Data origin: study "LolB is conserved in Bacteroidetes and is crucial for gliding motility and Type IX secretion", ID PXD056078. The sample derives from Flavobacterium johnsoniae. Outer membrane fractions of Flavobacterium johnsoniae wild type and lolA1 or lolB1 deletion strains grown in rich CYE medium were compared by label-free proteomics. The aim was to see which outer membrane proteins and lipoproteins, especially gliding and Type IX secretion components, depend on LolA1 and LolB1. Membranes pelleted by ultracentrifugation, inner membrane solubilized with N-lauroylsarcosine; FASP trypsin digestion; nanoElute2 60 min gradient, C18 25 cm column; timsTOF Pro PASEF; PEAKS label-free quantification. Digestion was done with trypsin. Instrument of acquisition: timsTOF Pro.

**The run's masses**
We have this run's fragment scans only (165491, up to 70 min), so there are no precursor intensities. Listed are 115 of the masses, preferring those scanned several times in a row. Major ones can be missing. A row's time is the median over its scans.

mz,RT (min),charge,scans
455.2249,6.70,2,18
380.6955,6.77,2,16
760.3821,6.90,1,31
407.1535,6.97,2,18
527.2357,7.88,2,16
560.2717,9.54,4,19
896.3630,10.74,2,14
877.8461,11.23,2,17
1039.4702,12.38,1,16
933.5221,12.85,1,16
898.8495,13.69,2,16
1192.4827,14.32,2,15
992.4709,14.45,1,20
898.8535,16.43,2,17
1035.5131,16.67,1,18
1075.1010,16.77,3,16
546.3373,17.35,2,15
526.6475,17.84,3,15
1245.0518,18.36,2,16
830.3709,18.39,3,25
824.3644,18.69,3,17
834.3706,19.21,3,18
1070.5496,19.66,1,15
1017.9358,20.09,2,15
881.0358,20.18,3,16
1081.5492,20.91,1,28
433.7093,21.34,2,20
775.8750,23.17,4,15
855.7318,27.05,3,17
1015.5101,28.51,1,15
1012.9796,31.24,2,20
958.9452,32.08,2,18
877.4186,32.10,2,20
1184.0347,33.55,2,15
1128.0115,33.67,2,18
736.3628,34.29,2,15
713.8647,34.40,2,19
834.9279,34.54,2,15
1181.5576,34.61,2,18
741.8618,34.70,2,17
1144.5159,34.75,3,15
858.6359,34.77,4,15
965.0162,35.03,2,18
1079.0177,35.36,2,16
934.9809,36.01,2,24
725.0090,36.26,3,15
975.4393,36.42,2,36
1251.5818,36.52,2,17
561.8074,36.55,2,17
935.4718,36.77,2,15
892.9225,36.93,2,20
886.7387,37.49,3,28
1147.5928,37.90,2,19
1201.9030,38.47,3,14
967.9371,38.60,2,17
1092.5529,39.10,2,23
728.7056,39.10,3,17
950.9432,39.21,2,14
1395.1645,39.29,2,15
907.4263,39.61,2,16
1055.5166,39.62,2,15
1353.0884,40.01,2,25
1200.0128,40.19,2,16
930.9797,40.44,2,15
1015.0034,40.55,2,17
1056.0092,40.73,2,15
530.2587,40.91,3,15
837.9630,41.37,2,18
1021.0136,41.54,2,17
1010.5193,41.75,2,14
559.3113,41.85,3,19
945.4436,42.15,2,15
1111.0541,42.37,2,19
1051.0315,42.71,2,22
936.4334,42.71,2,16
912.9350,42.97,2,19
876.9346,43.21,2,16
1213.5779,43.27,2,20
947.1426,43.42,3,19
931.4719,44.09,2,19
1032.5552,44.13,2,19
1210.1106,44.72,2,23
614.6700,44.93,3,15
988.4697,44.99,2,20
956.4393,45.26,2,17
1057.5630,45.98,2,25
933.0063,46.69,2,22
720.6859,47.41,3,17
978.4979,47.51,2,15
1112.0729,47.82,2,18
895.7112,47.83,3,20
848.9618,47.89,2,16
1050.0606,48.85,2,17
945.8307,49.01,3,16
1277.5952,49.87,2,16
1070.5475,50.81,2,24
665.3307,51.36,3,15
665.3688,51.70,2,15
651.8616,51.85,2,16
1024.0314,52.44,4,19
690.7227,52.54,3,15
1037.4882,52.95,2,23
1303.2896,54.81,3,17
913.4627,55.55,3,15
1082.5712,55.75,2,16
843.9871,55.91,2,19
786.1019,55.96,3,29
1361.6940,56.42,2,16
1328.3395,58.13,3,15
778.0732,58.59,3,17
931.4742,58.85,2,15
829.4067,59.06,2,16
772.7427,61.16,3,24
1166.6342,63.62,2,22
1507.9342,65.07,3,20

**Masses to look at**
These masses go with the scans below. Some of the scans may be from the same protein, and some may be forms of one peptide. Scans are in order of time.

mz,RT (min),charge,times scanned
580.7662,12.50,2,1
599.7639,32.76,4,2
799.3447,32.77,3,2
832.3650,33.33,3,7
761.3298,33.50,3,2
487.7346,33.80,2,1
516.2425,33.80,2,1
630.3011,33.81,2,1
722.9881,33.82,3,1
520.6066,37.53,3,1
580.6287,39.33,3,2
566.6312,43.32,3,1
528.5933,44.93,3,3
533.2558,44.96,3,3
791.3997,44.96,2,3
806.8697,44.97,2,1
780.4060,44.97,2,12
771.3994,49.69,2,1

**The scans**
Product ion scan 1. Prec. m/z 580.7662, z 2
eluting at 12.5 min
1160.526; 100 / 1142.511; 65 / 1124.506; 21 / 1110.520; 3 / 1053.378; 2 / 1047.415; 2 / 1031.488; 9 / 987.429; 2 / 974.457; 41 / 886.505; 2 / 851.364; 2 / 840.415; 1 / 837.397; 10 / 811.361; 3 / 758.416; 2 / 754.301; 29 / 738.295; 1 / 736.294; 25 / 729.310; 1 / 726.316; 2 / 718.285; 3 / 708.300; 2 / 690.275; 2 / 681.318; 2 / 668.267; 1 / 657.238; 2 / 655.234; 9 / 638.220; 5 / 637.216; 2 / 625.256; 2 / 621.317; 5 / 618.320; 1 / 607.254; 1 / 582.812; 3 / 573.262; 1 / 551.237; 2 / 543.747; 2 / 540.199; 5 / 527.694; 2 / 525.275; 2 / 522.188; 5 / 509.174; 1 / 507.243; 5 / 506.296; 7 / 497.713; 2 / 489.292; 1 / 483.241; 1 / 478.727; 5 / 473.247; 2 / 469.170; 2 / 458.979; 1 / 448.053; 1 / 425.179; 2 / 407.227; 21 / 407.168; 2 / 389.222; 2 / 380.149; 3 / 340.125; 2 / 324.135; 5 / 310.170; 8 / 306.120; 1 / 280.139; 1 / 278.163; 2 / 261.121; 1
Peak labels:
261.121 → int(PY)
306.120 → b3-H2O+
310.170 → y2+
324.135 → b3+
407.168 → b4-H2O+
407.227 → y3+
425.179 → b4+
469.170 → int(HTDD)
478.727 → y8-H2O++
506.296 → y4+
507.243 → y9-H2O++
522.188 → b5-H2O+
540.199 → b5+
621.317 → y5+
637.216 → b6-H2O+
655.234 → b6+
736.294 → b7-H2O+
754.301 → b7+
837.397 → y7+
851.364 → b8+
974.457 → y8+
1031.488 → y9+
1160.526 → precursor+
Proposed sequence: EGHTDDVPYK (very strong, 99%)

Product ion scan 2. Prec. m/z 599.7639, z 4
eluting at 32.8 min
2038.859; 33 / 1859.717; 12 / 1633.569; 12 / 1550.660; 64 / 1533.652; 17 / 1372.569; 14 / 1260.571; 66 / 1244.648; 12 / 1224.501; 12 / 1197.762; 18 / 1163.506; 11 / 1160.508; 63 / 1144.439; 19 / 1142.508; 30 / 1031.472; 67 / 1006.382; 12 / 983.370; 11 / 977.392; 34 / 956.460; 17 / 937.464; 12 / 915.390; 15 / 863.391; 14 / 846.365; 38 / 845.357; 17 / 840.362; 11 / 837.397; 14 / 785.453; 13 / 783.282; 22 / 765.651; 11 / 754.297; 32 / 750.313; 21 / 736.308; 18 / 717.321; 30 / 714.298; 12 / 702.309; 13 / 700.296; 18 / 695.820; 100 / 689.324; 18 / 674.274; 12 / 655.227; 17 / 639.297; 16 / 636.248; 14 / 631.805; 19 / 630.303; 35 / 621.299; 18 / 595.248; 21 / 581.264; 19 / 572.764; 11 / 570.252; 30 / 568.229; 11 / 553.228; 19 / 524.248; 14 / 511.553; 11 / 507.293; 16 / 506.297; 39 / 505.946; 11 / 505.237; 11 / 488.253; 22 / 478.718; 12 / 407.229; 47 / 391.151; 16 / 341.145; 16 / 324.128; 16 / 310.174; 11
Against scan 1, this peptide measures about 1235.51 Da heavier. Shared peaks include that scan's y2+, y3+, y4+, y7+ and y9+.
Peak labels:
310.174 → y2+
324.128 → int(EGH)
341.145 → b3-NH3+
407.229 → y3+
488.253 → int(KPDF)
506.297 → y4+
553.228 → b5-NH3+
570.252 → b5+
595.248 → precursor-H2O++++
621.299 → y11-H2O++
630.303 → y11++
674.274 → b11-H2O++
689.324 → a6+
695.820 → y12++
700.296 → b6-NH3+
717.321 → b6+
837.397 → y7+
840.362 → y14++
846.365 → b7+
956.460 → y8-H2O+
1006.382 → b8+
1031.472 → y9+
1142.508 → y10-H2O+
1160.508 → y10+
1533.652 → y13-NH3+
1550.660 → y13+
2038.859 → y17+
Proposed sequence: NDKPDFEC(cam)MVEGHTDDVPYK (very strong, 99%)

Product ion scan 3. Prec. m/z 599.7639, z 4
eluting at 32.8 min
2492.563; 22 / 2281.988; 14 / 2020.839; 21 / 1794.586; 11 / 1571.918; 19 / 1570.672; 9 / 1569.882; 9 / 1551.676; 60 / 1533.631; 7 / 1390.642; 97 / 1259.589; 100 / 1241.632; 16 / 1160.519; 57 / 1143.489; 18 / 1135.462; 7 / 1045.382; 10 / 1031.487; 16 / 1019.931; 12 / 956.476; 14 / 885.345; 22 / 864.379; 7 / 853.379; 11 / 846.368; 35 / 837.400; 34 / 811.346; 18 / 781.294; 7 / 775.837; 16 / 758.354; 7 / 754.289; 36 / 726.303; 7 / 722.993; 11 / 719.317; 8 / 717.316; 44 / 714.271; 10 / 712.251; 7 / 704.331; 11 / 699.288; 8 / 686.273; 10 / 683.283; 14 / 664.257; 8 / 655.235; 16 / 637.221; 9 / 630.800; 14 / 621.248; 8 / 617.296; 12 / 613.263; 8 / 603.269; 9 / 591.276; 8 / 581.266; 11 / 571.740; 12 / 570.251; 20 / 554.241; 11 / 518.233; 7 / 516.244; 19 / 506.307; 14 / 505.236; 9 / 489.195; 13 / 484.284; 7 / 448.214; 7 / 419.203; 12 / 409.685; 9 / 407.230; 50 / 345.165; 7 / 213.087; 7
Same precursor as scan 2 and at about the same time. The peaks in common include scan 2's b5+, b6+, b7+, y3+, y4+, y7+, y9+ and y10+.
Peak labels:
213.087 → int(PD)
407.230 → y3+
419.203 → y7++
506.307 → y4+
516.244 → y9++
570.251 → b5+
683.283 → b11++
717.316 → b6+
719.317 → y6-NH3+
722.993 → y18+++
775.837 → y13++
837.400 → y7+
846.368 → b7+
1019.931 → y17++
1031.487 → y9+
1143.489 → y10-NH3+
1160.519 → y10+
1259.589 → y11+
1390.642 → y12+
1533.631 → y13-NH3+
2020.839 → y17-H2O+
2281.988 → y19+
Proposed sequence: NDKPDFEC(cam)MVEGHTDDVPYK (very strong, 99%)

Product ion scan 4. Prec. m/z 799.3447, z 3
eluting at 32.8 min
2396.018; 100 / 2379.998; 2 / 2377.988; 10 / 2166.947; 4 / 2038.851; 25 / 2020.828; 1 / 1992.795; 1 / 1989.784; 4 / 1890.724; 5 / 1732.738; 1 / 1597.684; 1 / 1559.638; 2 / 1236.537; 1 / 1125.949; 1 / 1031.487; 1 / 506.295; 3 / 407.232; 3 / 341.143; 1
Same neutral mass as scan 2, in a different charge state and at about the same time. Recurring here: that scan's y3+, y4+, y9+ and y17+.
Peak labels:
341.143 → b3-NH3+
407.232 → y3+
506.295 → y4+
1031.487 → y9+
1559.638 → b13+
1890.724 → b16+
1989.784 → b17+
2020.828 → y17-H2O+
2038.851 → y17+
2166.947 → y18+
2396.018 → precursor+
Proposed sequence: NDKPDFEC(cam)MVEGHTDDVPYK (strong, 90%)

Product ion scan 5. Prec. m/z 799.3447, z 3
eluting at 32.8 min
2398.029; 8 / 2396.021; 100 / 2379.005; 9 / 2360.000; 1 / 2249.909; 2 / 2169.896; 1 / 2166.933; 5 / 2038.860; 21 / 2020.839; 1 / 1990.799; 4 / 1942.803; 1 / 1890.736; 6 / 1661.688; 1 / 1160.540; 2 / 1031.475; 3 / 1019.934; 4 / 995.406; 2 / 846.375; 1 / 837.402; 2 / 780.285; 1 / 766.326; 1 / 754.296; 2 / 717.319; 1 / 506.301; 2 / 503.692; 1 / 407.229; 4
The same precursor as scan 4 and at about the same time. Shared peaks include that scan's b16+, y3+, y4+, y9+, y17+ and y18+.
Peak labels:
407.229 → y3+
503.692 → b8++
506.301 → y4+
717.319 → b6+
837.402 → y7+
846.375 → b7+
995.406 → b17++
1019.934 → y17++
1031.475 → y9+
1160.540 → y10+
1661.688 → y14-H2O+
1890.736 → b16+
2020.839 → y17-H2O+
2038.860 → y17+
2166.933 → y18+
2249.909 → b19+
2396.021 → precursor+
Proposed sequence: NDKPDFEC(cam)MVEGHTDDVPYK (very strong, 99%)

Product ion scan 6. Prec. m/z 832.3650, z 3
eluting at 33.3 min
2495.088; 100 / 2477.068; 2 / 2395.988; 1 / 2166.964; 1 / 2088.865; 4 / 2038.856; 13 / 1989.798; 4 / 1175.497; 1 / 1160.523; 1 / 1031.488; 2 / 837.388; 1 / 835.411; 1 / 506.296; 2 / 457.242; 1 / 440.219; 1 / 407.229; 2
Relative to scan 2, this peptide measures about 99.05 Da heavier. Shared peaks include scan 2's y3+, y4+, y7+, y9+, y10+ and y17+.
Peak labels:
407.229 → y3+
440.219 → b4-NH3+
457.242 → b4+
506.296 → y4+
837.388 → y7+
1031.488 → y9+
1160.523 → y10+
1989.798 → b17+
2038.856 → y17+
2088.865 → b18+
2166.964 → y18+
2395.988 → y20+
2495.088 → precursor+
Proposed sequence: VNDKPDFEC(cam)MVEGHTDDVPYK (strong, 90%)

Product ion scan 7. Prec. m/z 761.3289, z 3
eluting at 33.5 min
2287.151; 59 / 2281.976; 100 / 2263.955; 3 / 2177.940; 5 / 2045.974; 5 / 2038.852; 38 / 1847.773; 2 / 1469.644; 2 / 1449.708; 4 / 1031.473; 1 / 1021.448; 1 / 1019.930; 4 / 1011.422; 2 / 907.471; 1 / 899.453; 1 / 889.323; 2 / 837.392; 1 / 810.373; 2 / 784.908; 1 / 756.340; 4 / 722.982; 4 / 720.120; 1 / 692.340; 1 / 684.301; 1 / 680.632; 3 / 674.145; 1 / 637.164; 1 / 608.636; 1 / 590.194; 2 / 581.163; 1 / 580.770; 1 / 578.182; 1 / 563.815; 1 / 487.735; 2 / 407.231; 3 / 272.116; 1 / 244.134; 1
Against scan 4, this peptide measures about 114.05 Da lighter. The peaks in common include scan 4's y3+, y9+ and y17+.
Peak labels:
244.134 → b2+
407.231 → y3+
487.735 → y8++
580.770 → y10++
837.392 → y7+
1011.422 → y17-NH3++
1019.930 → y17++
1031.473 → y9+
2038.852 → y17+
2281.976 → precursor+
Proposed sequence: DKPDFEC(cam)MVEGHTDDVPYK (strong, 90%)

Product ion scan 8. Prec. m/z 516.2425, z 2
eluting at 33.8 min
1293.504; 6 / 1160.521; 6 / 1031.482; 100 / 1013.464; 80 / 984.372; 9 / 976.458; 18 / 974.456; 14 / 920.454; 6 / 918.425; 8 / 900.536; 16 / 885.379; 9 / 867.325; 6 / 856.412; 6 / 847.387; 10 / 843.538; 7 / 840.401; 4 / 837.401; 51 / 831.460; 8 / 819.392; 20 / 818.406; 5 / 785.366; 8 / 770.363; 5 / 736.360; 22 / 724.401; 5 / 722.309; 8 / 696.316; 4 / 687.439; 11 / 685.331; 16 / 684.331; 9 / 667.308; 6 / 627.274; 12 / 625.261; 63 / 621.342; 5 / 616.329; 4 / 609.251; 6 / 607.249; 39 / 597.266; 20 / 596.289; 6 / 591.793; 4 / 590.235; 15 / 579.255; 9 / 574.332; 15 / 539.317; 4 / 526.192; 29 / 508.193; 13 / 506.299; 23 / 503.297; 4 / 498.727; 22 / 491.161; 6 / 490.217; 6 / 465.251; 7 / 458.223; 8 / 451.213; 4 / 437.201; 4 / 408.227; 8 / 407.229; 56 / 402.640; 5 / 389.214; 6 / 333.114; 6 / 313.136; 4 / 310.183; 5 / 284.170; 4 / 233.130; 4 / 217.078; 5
Compared with scan 1, the neutral mass is about 129.05 Da lighter. The peaks in common include that scan's y3+, y4+, y7+ and y8+. Moved by the same mass: scan 1's b6+ to 526.192 (b5+ here), b7+ to 625.261 (b6+ here), b8+ to 722.309 (b7+ here).
Peak labels:
313.136 → b6++
407.229 → y3+
506.299 → y4+
526.192 → b5+
597.266 → a6+
607.249 → b6-H2O+
625.261 → b6+
722.309 → b7+
736.360 → y6+
819.392 → y7-H2O+
837.401 → y7+
885.379 → b8+
974.456 → y8+
1031.482 → precursor+
Proposed sequence: GHTDDVPYK (very strong, 99%)

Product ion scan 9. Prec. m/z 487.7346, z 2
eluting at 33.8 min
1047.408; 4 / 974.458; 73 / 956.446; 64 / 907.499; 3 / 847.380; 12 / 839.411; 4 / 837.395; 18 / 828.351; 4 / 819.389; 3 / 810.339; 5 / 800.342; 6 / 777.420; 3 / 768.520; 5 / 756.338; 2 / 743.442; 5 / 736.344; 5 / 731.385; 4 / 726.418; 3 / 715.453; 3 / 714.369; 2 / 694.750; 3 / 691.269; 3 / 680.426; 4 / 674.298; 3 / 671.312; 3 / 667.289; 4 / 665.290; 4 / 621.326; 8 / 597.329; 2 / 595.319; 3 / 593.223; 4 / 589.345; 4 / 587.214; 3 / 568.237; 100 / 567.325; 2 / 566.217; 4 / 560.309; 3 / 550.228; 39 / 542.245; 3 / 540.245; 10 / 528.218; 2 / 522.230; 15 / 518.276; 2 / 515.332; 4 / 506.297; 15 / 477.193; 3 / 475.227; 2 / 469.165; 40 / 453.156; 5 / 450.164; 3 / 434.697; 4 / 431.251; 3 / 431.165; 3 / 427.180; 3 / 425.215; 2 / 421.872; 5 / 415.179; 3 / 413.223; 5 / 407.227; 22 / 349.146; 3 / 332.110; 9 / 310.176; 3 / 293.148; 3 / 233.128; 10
Compared with scan 8, this peptide measures about 57.02 Da lighter. Shared peaks include that scan's y3+, y4+, y6+ and y7+. Moved by the same mass: that scan's b5+ to 469.165 (b4+ here), b6+ to 568.237 (b5+ here), b7+ to 665.290 (b6+ here), b8+ to 828.351 (b7+ here).
Peak labels:
293.148 → y2-NH3+
310.176 → y2+
332.110 → int(TDD)
407.227 → y3+
427.180 → int(DDVP)
469.165 → b4+
506.297 → y4+
550.228 → b5-H2O+
568.237 → b5+
621.326 → y5+
665.290 → b6+
736.344 → y6+
810.339 → b7-H2O+
819.389 → y7-H2O+
828.351 → b7+
837.395 → y7+
974.458 → precursor+
Proposed sequence: HTDDVPYK (very strong, 99%)

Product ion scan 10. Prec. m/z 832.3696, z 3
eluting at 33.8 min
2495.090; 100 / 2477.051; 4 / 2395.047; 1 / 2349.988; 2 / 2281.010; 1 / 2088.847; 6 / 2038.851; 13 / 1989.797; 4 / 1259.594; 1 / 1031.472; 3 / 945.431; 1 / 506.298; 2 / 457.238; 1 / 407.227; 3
The same precursor as scan 6 and at about the same time. The peaks in common include scan 6's b4+, b17+, b18+, y3+, y4+, y9+ and y17+.
Peak labels:
407.227 → y3+
457.238 → b4+
506.298 → y4+
945.431 → b8+
1031.472 → y9+
1259.594 → y11+
1989.797 → b17+
2038.851 → y17+
2088.847 → b18+
2495.090 → precursor+
Proposed sequence: VNDKPDFEC(cam)MVEGHTDDVPYK (strong, 90%)

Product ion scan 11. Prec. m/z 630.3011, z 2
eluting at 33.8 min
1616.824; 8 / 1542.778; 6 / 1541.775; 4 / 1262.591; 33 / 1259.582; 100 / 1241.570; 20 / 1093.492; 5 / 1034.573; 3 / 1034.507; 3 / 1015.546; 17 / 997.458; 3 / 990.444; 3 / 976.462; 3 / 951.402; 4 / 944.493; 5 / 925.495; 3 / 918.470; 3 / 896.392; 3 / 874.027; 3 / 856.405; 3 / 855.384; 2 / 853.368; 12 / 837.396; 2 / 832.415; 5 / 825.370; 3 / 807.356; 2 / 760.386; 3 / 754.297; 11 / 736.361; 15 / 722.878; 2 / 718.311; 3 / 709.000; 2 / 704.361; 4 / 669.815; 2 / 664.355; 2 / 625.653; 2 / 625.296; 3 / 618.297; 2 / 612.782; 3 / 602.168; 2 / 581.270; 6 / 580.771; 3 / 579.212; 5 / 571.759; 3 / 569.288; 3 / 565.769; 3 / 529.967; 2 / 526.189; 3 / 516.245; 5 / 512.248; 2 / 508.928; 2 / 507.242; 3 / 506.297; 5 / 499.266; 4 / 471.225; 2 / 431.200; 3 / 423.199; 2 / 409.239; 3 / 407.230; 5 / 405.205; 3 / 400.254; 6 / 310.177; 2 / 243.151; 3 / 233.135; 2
Against scan 1, this peptide measures about 99.07 Da heavier. Shared peaks include scan 1's y2+, y3+, y4+ and y7+. Shifted by that mass: that scan's b3+ to 423.199 (b4+ here), b6+ to 754.297 (b7+ here), b7+ to 853.368 (b8+ here).
Peak labels:
310.177 → y2+
407.230 → y3+
423.199 → b4+
506.297 → y4+
507.242 → y9-H2O++
516.245 → y9++
571.759 → y10-H2O++
580.771 → y10++
736.361 → y6+
754.297 → b7+
825.370 → a8+
837.396 → y7+
853.368 → b8+
Proposed sequence: VEGHTDDVPYK (very strong, 99%)

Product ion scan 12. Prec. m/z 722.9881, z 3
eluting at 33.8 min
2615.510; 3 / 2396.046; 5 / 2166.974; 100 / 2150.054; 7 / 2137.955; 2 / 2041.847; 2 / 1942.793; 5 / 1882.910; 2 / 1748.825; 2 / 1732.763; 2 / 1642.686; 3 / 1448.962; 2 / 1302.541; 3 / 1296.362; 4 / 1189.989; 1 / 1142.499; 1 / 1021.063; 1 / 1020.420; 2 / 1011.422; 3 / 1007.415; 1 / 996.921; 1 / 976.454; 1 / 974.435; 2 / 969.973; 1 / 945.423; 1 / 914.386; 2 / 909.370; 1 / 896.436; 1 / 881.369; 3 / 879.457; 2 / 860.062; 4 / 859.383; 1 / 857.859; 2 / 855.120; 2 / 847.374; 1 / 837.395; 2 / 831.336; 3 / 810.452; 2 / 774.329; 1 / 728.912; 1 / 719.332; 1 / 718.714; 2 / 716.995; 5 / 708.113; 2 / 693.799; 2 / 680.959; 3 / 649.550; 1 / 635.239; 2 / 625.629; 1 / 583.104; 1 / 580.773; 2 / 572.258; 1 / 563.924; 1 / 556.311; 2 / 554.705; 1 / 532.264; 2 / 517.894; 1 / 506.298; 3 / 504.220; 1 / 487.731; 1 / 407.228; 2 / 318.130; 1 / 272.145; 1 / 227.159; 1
Compared with scan 7, the neutral mass is about 115.02 Da lighter. The peaks in common include that scan's y3+, y7+, y8++ and y10++.
Peak labels:
407.228 → y3+
487.731 → y8++
504.220 → b8++
506.298 → y4+
572.258 → y10-NH3++
580.773 → y10++
716.995 → precursor-H2O+++
719.332 → y6-NH3+
831.336 → b14++
837.395 → y7+
1007.415 → b8+
1011.422 → y17-NH3++
1142.499 → y10-H2O+
Proposed sequence: KPDFEC(cam)MVEGHTDDVPYK (moderate, 75%)

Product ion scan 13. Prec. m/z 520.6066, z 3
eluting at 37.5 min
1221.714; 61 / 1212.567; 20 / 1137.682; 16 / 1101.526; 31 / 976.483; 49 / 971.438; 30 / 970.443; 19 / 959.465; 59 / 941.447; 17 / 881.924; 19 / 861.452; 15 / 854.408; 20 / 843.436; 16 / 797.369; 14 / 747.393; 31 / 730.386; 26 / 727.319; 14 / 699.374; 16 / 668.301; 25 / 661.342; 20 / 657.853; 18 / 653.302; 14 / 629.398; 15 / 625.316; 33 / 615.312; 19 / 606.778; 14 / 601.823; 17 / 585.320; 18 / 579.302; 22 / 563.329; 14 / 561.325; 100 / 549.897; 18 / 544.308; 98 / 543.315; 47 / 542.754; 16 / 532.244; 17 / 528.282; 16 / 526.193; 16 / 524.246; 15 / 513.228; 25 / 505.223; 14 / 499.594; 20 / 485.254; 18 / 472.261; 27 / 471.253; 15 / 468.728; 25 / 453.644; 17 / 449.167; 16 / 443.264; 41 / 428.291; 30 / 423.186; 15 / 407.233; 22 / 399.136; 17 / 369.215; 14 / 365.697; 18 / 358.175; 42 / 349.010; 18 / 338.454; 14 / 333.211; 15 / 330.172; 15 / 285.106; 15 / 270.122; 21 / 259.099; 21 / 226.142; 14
Peak labels:
259.099 → b3+
333.211 → y3+
358.175 → b4+
365.697 → y6-NH3++
428.291 → y4-H2O+
443.264 → a5+
471.253 → b5+
543.315 → y5-H2O+
544.308 → y5-NH3+
561.325 → y5+
601.823 → y10++
699.374 → b7+
730.386 → y6-NH3+
747.393 → y6+
843.436 → y7-H2O+
861.452 → y7+
959.465 → y8-NH3+
976.483 → y8+
Proposed sequence: SNGVILDNWDLSVK (very strong, 99%)

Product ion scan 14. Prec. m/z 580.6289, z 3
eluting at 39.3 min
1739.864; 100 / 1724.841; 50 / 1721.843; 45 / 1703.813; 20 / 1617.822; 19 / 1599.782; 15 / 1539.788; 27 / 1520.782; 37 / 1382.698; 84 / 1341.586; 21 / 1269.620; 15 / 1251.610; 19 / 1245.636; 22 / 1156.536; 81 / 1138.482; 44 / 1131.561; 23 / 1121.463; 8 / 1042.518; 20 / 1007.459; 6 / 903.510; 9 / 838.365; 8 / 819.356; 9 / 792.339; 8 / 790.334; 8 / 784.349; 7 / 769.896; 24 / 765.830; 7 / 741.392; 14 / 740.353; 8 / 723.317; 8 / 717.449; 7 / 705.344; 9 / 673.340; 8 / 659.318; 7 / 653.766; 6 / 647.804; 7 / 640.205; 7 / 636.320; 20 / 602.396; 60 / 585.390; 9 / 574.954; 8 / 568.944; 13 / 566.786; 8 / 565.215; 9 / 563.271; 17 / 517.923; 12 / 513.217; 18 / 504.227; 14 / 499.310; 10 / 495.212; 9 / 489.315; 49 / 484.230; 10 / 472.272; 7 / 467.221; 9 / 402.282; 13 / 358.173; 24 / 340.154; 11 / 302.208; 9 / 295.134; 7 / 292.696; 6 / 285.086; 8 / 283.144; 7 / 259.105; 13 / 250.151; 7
Peak labels: no assignments
Proposed sequence: none found

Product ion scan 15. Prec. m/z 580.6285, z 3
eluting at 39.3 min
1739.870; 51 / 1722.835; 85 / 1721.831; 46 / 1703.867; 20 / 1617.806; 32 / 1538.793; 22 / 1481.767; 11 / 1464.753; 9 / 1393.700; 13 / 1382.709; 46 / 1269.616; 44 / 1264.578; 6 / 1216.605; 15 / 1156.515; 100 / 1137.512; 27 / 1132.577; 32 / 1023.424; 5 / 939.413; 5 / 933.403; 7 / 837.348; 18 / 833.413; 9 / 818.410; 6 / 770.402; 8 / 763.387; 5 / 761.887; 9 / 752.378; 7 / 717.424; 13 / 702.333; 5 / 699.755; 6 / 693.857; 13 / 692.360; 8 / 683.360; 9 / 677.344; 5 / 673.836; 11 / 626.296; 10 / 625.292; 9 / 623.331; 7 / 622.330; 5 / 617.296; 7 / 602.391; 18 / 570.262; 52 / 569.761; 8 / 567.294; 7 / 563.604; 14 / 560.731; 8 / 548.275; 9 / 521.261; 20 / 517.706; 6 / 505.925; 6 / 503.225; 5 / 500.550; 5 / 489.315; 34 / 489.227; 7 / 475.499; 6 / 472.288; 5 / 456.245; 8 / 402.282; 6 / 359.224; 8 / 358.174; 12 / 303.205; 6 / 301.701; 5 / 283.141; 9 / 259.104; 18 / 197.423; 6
Peak labels:
259.104 → b3+
301.701 → y5++
358.174 → b4+
402.282 → y3+
456.245 → int(ILDN)
472.288 → y4-NH3+
489.315 → y4+
521.261 → y8++
569.761 → y9-H2O++
570.262 → y9-NH3++
602.391 → y5+
626.296 → y10-H2O++
818.410 → y14-NH3++
1156.515 → y9+
1269.616 → y10+
1382.709 → y11+
1464.753 → y12-NH3+
1481.767 → y12+
1538.793 → y13+
1739.870 → precursor+
Proposed sequence: SNGVILDNWDLSVKR with an aluminium ion in place of three protons (+23.958 Da) (unlocalised) (strong, 90%)

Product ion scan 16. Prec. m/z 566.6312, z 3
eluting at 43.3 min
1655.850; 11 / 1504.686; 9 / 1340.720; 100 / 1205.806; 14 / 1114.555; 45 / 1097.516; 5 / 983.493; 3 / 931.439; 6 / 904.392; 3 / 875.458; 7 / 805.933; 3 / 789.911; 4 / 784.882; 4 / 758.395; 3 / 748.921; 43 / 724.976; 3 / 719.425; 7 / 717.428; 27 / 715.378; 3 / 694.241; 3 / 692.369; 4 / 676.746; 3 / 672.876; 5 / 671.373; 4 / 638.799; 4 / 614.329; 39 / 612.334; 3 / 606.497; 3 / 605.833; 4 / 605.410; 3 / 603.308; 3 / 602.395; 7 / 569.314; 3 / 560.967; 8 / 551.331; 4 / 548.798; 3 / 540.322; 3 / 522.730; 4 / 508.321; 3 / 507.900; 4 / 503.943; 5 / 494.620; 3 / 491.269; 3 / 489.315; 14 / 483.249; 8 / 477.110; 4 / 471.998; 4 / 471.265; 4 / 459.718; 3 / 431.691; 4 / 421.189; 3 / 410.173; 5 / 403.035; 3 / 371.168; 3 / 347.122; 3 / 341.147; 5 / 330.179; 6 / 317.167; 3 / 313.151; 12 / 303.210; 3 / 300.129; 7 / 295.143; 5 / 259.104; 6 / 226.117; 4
Relative to scan 15, the neutral mass is about 41.99 Da lighter. Shared peaks include that scan's b3+, y4+ and y5+. Shifted by that mass: that scan's y11+ to 1340.720.
Peak labels:
259.104 → b3+
303.210 → y2+
341.147 → b4-NH3+
471.265 → b5+
489.315 → y4+
560.967 → precursor-NH3+++
602.395 → y5+
614.329 → y10++
717.428 → y6+
748.921 → y13++
805.933 → y14++
1097.516 → y9-NH3+
1114.555 → y9+
1340.720 → y11+
Proposed sequence: SNGVILD(-h2o)NWDLSVKR (strong, 85%)

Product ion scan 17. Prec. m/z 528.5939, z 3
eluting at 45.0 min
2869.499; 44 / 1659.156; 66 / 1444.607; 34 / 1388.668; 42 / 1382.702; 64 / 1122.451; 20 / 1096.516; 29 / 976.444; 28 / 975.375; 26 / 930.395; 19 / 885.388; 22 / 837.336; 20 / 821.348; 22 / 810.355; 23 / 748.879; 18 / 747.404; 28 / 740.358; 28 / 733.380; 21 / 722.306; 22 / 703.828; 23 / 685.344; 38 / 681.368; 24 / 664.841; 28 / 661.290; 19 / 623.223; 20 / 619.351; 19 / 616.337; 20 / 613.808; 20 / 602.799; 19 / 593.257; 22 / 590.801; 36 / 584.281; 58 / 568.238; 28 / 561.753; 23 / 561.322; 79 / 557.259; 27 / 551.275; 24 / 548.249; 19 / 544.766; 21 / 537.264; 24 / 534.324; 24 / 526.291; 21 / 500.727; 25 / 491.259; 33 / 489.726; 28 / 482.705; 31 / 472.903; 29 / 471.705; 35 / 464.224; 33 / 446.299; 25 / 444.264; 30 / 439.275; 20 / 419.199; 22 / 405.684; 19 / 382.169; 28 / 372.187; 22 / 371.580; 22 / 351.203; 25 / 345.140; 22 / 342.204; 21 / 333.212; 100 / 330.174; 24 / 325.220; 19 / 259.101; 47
Relative to scan 13, the neutral mass is about 23.96 Da heavier. Shared peaks include that scan's b3+, y3+, y5+ and y6+. Moved by the same mass, divided by the ion's charge: scan 13's y10++ to 613.808.
Peak labels:
259.101 → b3+
333.212 → y3+
446.299 → y4+
500.727 → y8++
548.249 → y9-H2O++
557.259 → y9++
561.322 → y5+
613.808 → y10++
740.358 → y13-NH3++
747.404 → y6+
748.879 → y13++
1382.702 → y12+
Proposed sequence: SNGVILDNWDLSVK + an aluminium ion in place of three protons (+23.958 Da) (site open) (strong, 90%)

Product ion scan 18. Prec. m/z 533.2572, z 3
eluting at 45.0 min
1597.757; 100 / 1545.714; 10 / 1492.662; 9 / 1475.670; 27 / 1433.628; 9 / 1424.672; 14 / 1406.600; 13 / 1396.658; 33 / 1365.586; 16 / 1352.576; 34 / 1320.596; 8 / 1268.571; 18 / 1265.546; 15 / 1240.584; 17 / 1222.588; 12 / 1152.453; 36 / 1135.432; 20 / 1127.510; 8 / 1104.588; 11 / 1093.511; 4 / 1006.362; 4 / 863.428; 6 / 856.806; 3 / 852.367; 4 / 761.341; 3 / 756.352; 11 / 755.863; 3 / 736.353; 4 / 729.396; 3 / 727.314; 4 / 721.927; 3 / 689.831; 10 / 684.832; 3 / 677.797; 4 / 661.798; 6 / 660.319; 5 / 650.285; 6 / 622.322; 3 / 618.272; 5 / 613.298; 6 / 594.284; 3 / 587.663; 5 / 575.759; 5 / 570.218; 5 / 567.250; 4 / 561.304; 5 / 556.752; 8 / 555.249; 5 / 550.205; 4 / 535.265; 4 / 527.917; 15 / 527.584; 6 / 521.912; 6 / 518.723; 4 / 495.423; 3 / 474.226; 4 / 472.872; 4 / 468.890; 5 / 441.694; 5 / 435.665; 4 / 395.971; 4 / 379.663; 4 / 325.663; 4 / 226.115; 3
Peak labels:
527.584 → precursor-NH3+++
555.249 → y9-H2O++
689.831 → y12-H2O++
729.396 → y6-H2O+
755.863 → y13++
1127.510 → y9+
1135.432 → b10-NH3+
1152.453 → b10+
1240.584 → y10+
1265.546 → b11+
1352.576 → b12+
1433.628 → b13-H2O+
1597.757 → precursor+
Proposed sequence: SNGVILDNWDLSVK, carrying a calcium ion in place of two protons (+37.947 Da) at an undetermined site (strong, 90%)

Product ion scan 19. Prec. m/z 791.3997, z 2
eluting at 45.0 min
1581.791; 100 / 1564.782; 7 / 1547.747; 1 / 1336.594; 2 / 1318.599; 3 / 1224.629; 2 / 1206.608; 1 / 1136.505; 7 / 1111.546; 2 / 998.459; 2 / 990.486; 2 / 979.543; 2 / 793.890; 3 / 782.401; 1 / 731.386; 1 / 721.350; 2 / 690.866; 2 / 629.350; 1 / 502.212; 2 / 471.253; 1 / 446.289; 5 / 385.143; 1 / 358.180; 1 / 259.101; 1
Against scan 13, this peptide measures about 21.99 Da heavier. Shared peaks include scan 13's b3+ and b5+. Moved by the same mass: scan 13's b7+ to 721.350, y8+ to 998.459.
Peak labels:
259.101 → b3+
446.289 → y4+
471.253 → b5+
690.866 → y12++
721.350 → b7+
782.401 → precursor-H2O++
998.459 → y8+
1111.546 → y9+
1136.505 → b10+
1206.608 → y10-H2O+
1224.629 → y10+
1318.599 → b12-H2O+
1336.594 → b12+
1581.791 → precursor+
Proposed sequence: SNGVILDNWDLSVK with a sodium ion in place of a proton (+21.982 Da); the site is not settled (strong, 90%)

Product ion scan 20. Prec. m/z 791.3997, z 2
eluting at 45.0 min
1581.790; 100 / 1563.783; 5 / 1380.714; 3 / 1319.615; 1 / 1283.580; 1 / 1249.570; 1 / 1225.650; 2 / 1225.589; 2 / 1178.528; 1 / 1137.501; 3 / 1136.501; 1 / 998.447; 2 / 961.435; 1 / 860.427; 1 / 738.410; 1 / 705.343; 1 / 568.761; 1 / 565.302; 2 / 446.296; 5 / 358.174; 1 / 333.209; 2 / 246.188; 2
Peak labels:
333.209 → y3+
358.174 → b4+
446.296 → y4+
998.447 → y8+
1136.501 → b10+
1249.570 → b11+
1380.714 → y12+
1581.790 → precursor+
Proposed sequence: SNGVILDNWDLSVK with a sodium ion in place of a proton (+21.982 Da); the site is not settled (weak, 40%)

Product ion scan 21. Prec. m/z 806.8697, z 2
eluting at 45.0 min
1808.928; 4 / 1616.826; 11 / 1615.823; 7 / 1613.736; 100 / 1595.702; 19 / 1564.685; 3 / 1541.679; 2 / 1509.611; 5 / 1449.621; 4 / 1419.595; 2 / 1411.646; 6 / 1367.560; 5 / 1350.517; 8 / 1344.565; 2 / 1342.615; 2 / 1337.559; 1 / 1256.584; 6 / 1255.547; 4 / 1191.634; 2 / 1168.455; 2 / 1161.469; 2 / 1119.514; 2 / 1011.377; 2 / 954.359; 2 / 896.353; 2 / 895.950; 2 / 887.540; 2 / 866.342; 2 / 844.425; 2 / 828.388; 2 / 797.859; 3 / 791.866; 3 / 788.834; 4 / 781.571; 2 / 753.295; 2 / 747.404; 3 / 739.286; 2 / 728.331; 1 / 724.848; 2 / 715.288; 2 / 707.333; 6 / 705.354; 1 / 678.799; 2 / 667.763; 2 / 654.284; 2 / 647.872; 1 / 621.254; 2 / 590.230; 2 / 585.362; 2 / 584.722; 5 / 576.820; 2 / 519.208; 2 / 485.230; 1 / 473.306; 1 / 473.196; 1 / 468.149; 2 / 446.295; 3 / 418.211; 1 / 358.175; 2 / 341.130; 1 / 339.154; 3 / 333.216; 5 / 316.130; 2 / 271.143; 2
Peak labels:
333.216 → y3+
358.175 → b4+
446.295 → y4+
797.859 → precursor-H2O++
896.353 → y7-H2O+
1011.377 → y8-H2O+
1255.547 → y10+
1350.517 → b12-NH3+
1367.560 → b12+
1411.646 → y12+
1449.621 → b13-NH3+
Proposed sequence: SNGVILDNWDLSVK with an iron(III) ion in place of three protons (+52.911 Da); the site is not settled (weak, 40%)

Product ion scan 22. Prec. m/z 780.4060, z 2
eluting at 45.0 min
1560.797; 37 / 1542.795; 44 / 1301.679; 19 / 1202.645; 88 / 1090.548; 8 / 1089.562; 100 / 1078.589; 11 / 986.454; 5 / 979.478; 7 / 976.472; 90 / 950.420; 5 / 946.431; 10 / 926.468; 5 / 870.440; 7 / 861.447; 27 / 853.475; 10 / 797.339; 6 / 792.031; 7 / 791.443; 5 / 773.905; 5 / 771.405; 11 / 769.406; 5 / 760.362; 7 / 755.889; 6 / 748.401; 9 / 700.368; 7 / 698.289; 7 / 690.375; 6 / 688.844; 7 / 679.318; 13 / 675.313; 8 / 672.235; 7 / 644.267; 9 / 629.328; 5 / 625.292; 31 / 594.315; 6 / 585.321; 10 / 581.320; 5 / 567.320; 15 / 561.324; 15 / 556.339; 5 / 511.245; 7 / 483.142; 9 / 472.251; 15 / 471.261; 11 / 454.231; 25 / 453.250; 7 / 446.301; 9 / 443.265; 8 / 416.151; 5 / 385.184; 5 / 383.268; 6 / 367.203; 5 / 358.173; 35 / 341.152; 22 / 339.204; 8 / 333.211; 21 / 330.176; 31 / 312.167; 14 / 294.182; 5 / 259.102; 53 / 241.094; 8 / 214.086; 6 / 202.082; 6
The same neutral mass as scan 13, at another charge, but 7 min later. Shared peaks include that scan's b3+, b4+, b5+, y3+, y5+, y7+ and y8+.
Peak labels:
202.082 → b2+
241.094 → b3-H2O+
259.102 → b3+
330.176 → a4+
333.211 → y3+
358.173 → b4+
383.268 → int(GVIL)
443.265 → a5+
446.301 → y4+
453.250 → b5-H2O+
454.231 → b5-NH3+
471.261 → b5+
561.324 → y5+
567.320 → b6-NH3+
771.405 → precursor-H2O++
861.447 → y7+
976.472 → y8+
1089.562 → y9+
1202.645 → y10+
Proposed sequence: SNGVILDNWDLSVK (very strong, 99%)

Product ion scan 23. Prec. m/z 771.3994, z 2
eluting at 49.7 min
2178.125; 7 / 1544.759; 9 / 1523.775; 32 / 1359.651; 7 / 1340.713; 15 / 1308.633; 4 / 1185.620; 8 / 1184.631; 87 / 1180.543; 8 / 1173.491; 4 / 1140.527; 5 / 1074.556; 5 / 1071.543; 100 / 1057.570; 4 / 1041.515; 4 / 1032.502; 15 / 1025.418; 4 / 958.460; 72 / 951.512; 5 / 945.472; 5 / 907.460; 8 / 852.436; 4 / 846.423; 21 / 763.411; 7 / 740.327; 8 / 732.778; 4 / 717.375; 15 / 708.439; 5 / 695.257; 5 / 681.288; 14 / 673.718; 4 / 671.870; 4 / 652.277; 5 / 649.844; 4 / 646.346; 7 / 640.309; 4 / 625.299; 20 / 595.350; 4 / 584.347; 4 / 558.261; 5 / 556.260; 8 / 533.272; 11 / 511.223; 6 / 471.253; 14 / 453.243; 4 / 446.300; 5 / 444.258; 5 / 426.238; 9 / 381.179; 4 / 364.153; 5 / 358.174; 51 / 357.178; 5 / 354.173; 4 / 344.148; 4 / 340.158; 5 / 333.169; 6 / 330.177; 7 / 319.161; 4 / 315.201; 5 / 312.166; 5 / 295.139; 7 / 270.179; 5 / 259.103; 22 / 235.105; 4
Peak labels:
259.103 → b3+
270.179 → int(GVI)
315.201 → y3-H2O+
330.177 → a4+
340.158 → b4-H2O+
358.174 → b4+
446.300 → y4+
453.243 → b5-H2O+
471.253 → b5+
584.347 → b6+
958.460 → y8+
1071.543 → y9+
1184.631 → y10+
1340.713 → y12+
Proposed sequence: SNGVILDNWD(-h2o)LSVK (very weak, 15%); alternatively SNGVILD(-h2o)NWDLSVK (very weak, 15%); alternatively SNGVILDNWDLS(-h2o)VK (very weak, 10%)

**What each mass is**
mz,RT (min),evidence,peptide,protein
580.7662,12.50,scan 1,EGHTDDVPYK,Chemotaxis protein MotB (A0A1M5SNU0)
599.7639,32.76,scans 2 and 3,NDKPDFEC(cam)MVEGHTDDVPYK,Chemotaxis protein MotB (A0A1M5SNU0)
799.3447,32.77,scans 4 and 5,NDKPDFEC(cam)MVEGHTDDVPYK,Chemotaxis protein MotB (A0A1M5SNU0)
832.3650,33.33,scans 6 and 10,VNDKPDFEC(cam)MVEGHTDDVPYK,Chemotaxis protein MotB (A0A1M5SNU0)
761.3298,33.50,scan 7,DKPDFEC(cam)MVEGHTDDVPYK,Chemotaxis protein MotB (A0A1M5SNU0)
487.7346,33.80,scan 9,HTDDVPYK,Chemotaxis protein MotB (A0A1M5SNU0)
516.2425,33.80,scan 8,GHTDDVPYK,Chemotaxis protein MotB (A0A1M5SNU0)
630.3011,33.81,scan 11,VEGHTDDVPYK,Chemotaxis protein MotB (A0A1M5SNU0)
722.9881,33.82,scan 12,KPDFEC(cam)MVEGHTDDVPYK (uncertain),"Chemotaxis protein MotB (A0A1M5SNU0), if the peptide is right"
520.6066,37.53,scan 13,SNGVILDNWDLSVK,Chemotaxis protein MotB (A0A1M5SNU0)
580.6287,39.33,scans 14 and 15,"SNGVILDNWDLSVKR and an aluminium ion in place of three protons (+23.958 Da), position not fixed by the fragments",Chemotaxis protein MotB (A0A1M5SNU0)
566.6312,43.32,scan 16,SNGVILD(-h2o)NWDLSVKR,Chemotaxis protein MotB (A0A1M5SNU0)
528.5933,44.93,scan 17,"SNGVILDNWDLSVK, carrying an aluminium ion in place of three protons (+23.958 Da) at an undetermined site",Chemotaxis protein MotB (A0A1M5SNU0)
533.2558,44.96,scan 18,SNGVILDNWDLSVK with a calcium ion in place of two protons (+37.947 Da); the site is not settled,Chemotaxis protein MotB (A0A1M5SNU0)
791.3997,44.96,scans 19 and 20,SNGVILDNWDLSVK + a sodium ion in place of a proton (+21.982 Da) (site open),Chemotaxis protein MotB (A0A1M5SNU0)
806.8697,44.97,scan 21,"SNGVILDNWDLSVK and an iron(III) ion in place of three protons (+52.911 Da), position not fixed by the fragments (only a guess)","Chemotaxis protein MotB (A0A1M5SNU0), if the peptide is right"
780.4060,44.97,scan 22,SNGVILDNWDLSVK,Chemotaxis protein MotB (A0A1M5SNU0)
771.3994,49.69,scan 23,SNGVILDNWD(-h2o)LSVK (only a guess),"Chemotaxis protein MotB (A0A1M5SNU0), if the peptide is right"

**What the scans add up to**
- Scans 1, 2, 3, 4, 5, 6, 7, 8, 9, 10, 11, 13, 15, 16, 17, 18, 19 and 22: 9 peptides of Chemotaxis protein MotB (SAMN05444388_11065, A0A1M5SNU0). These scans cover residues 173-208 of its 277 residues. Scans 12, 20, 21 and 23 may belong here too.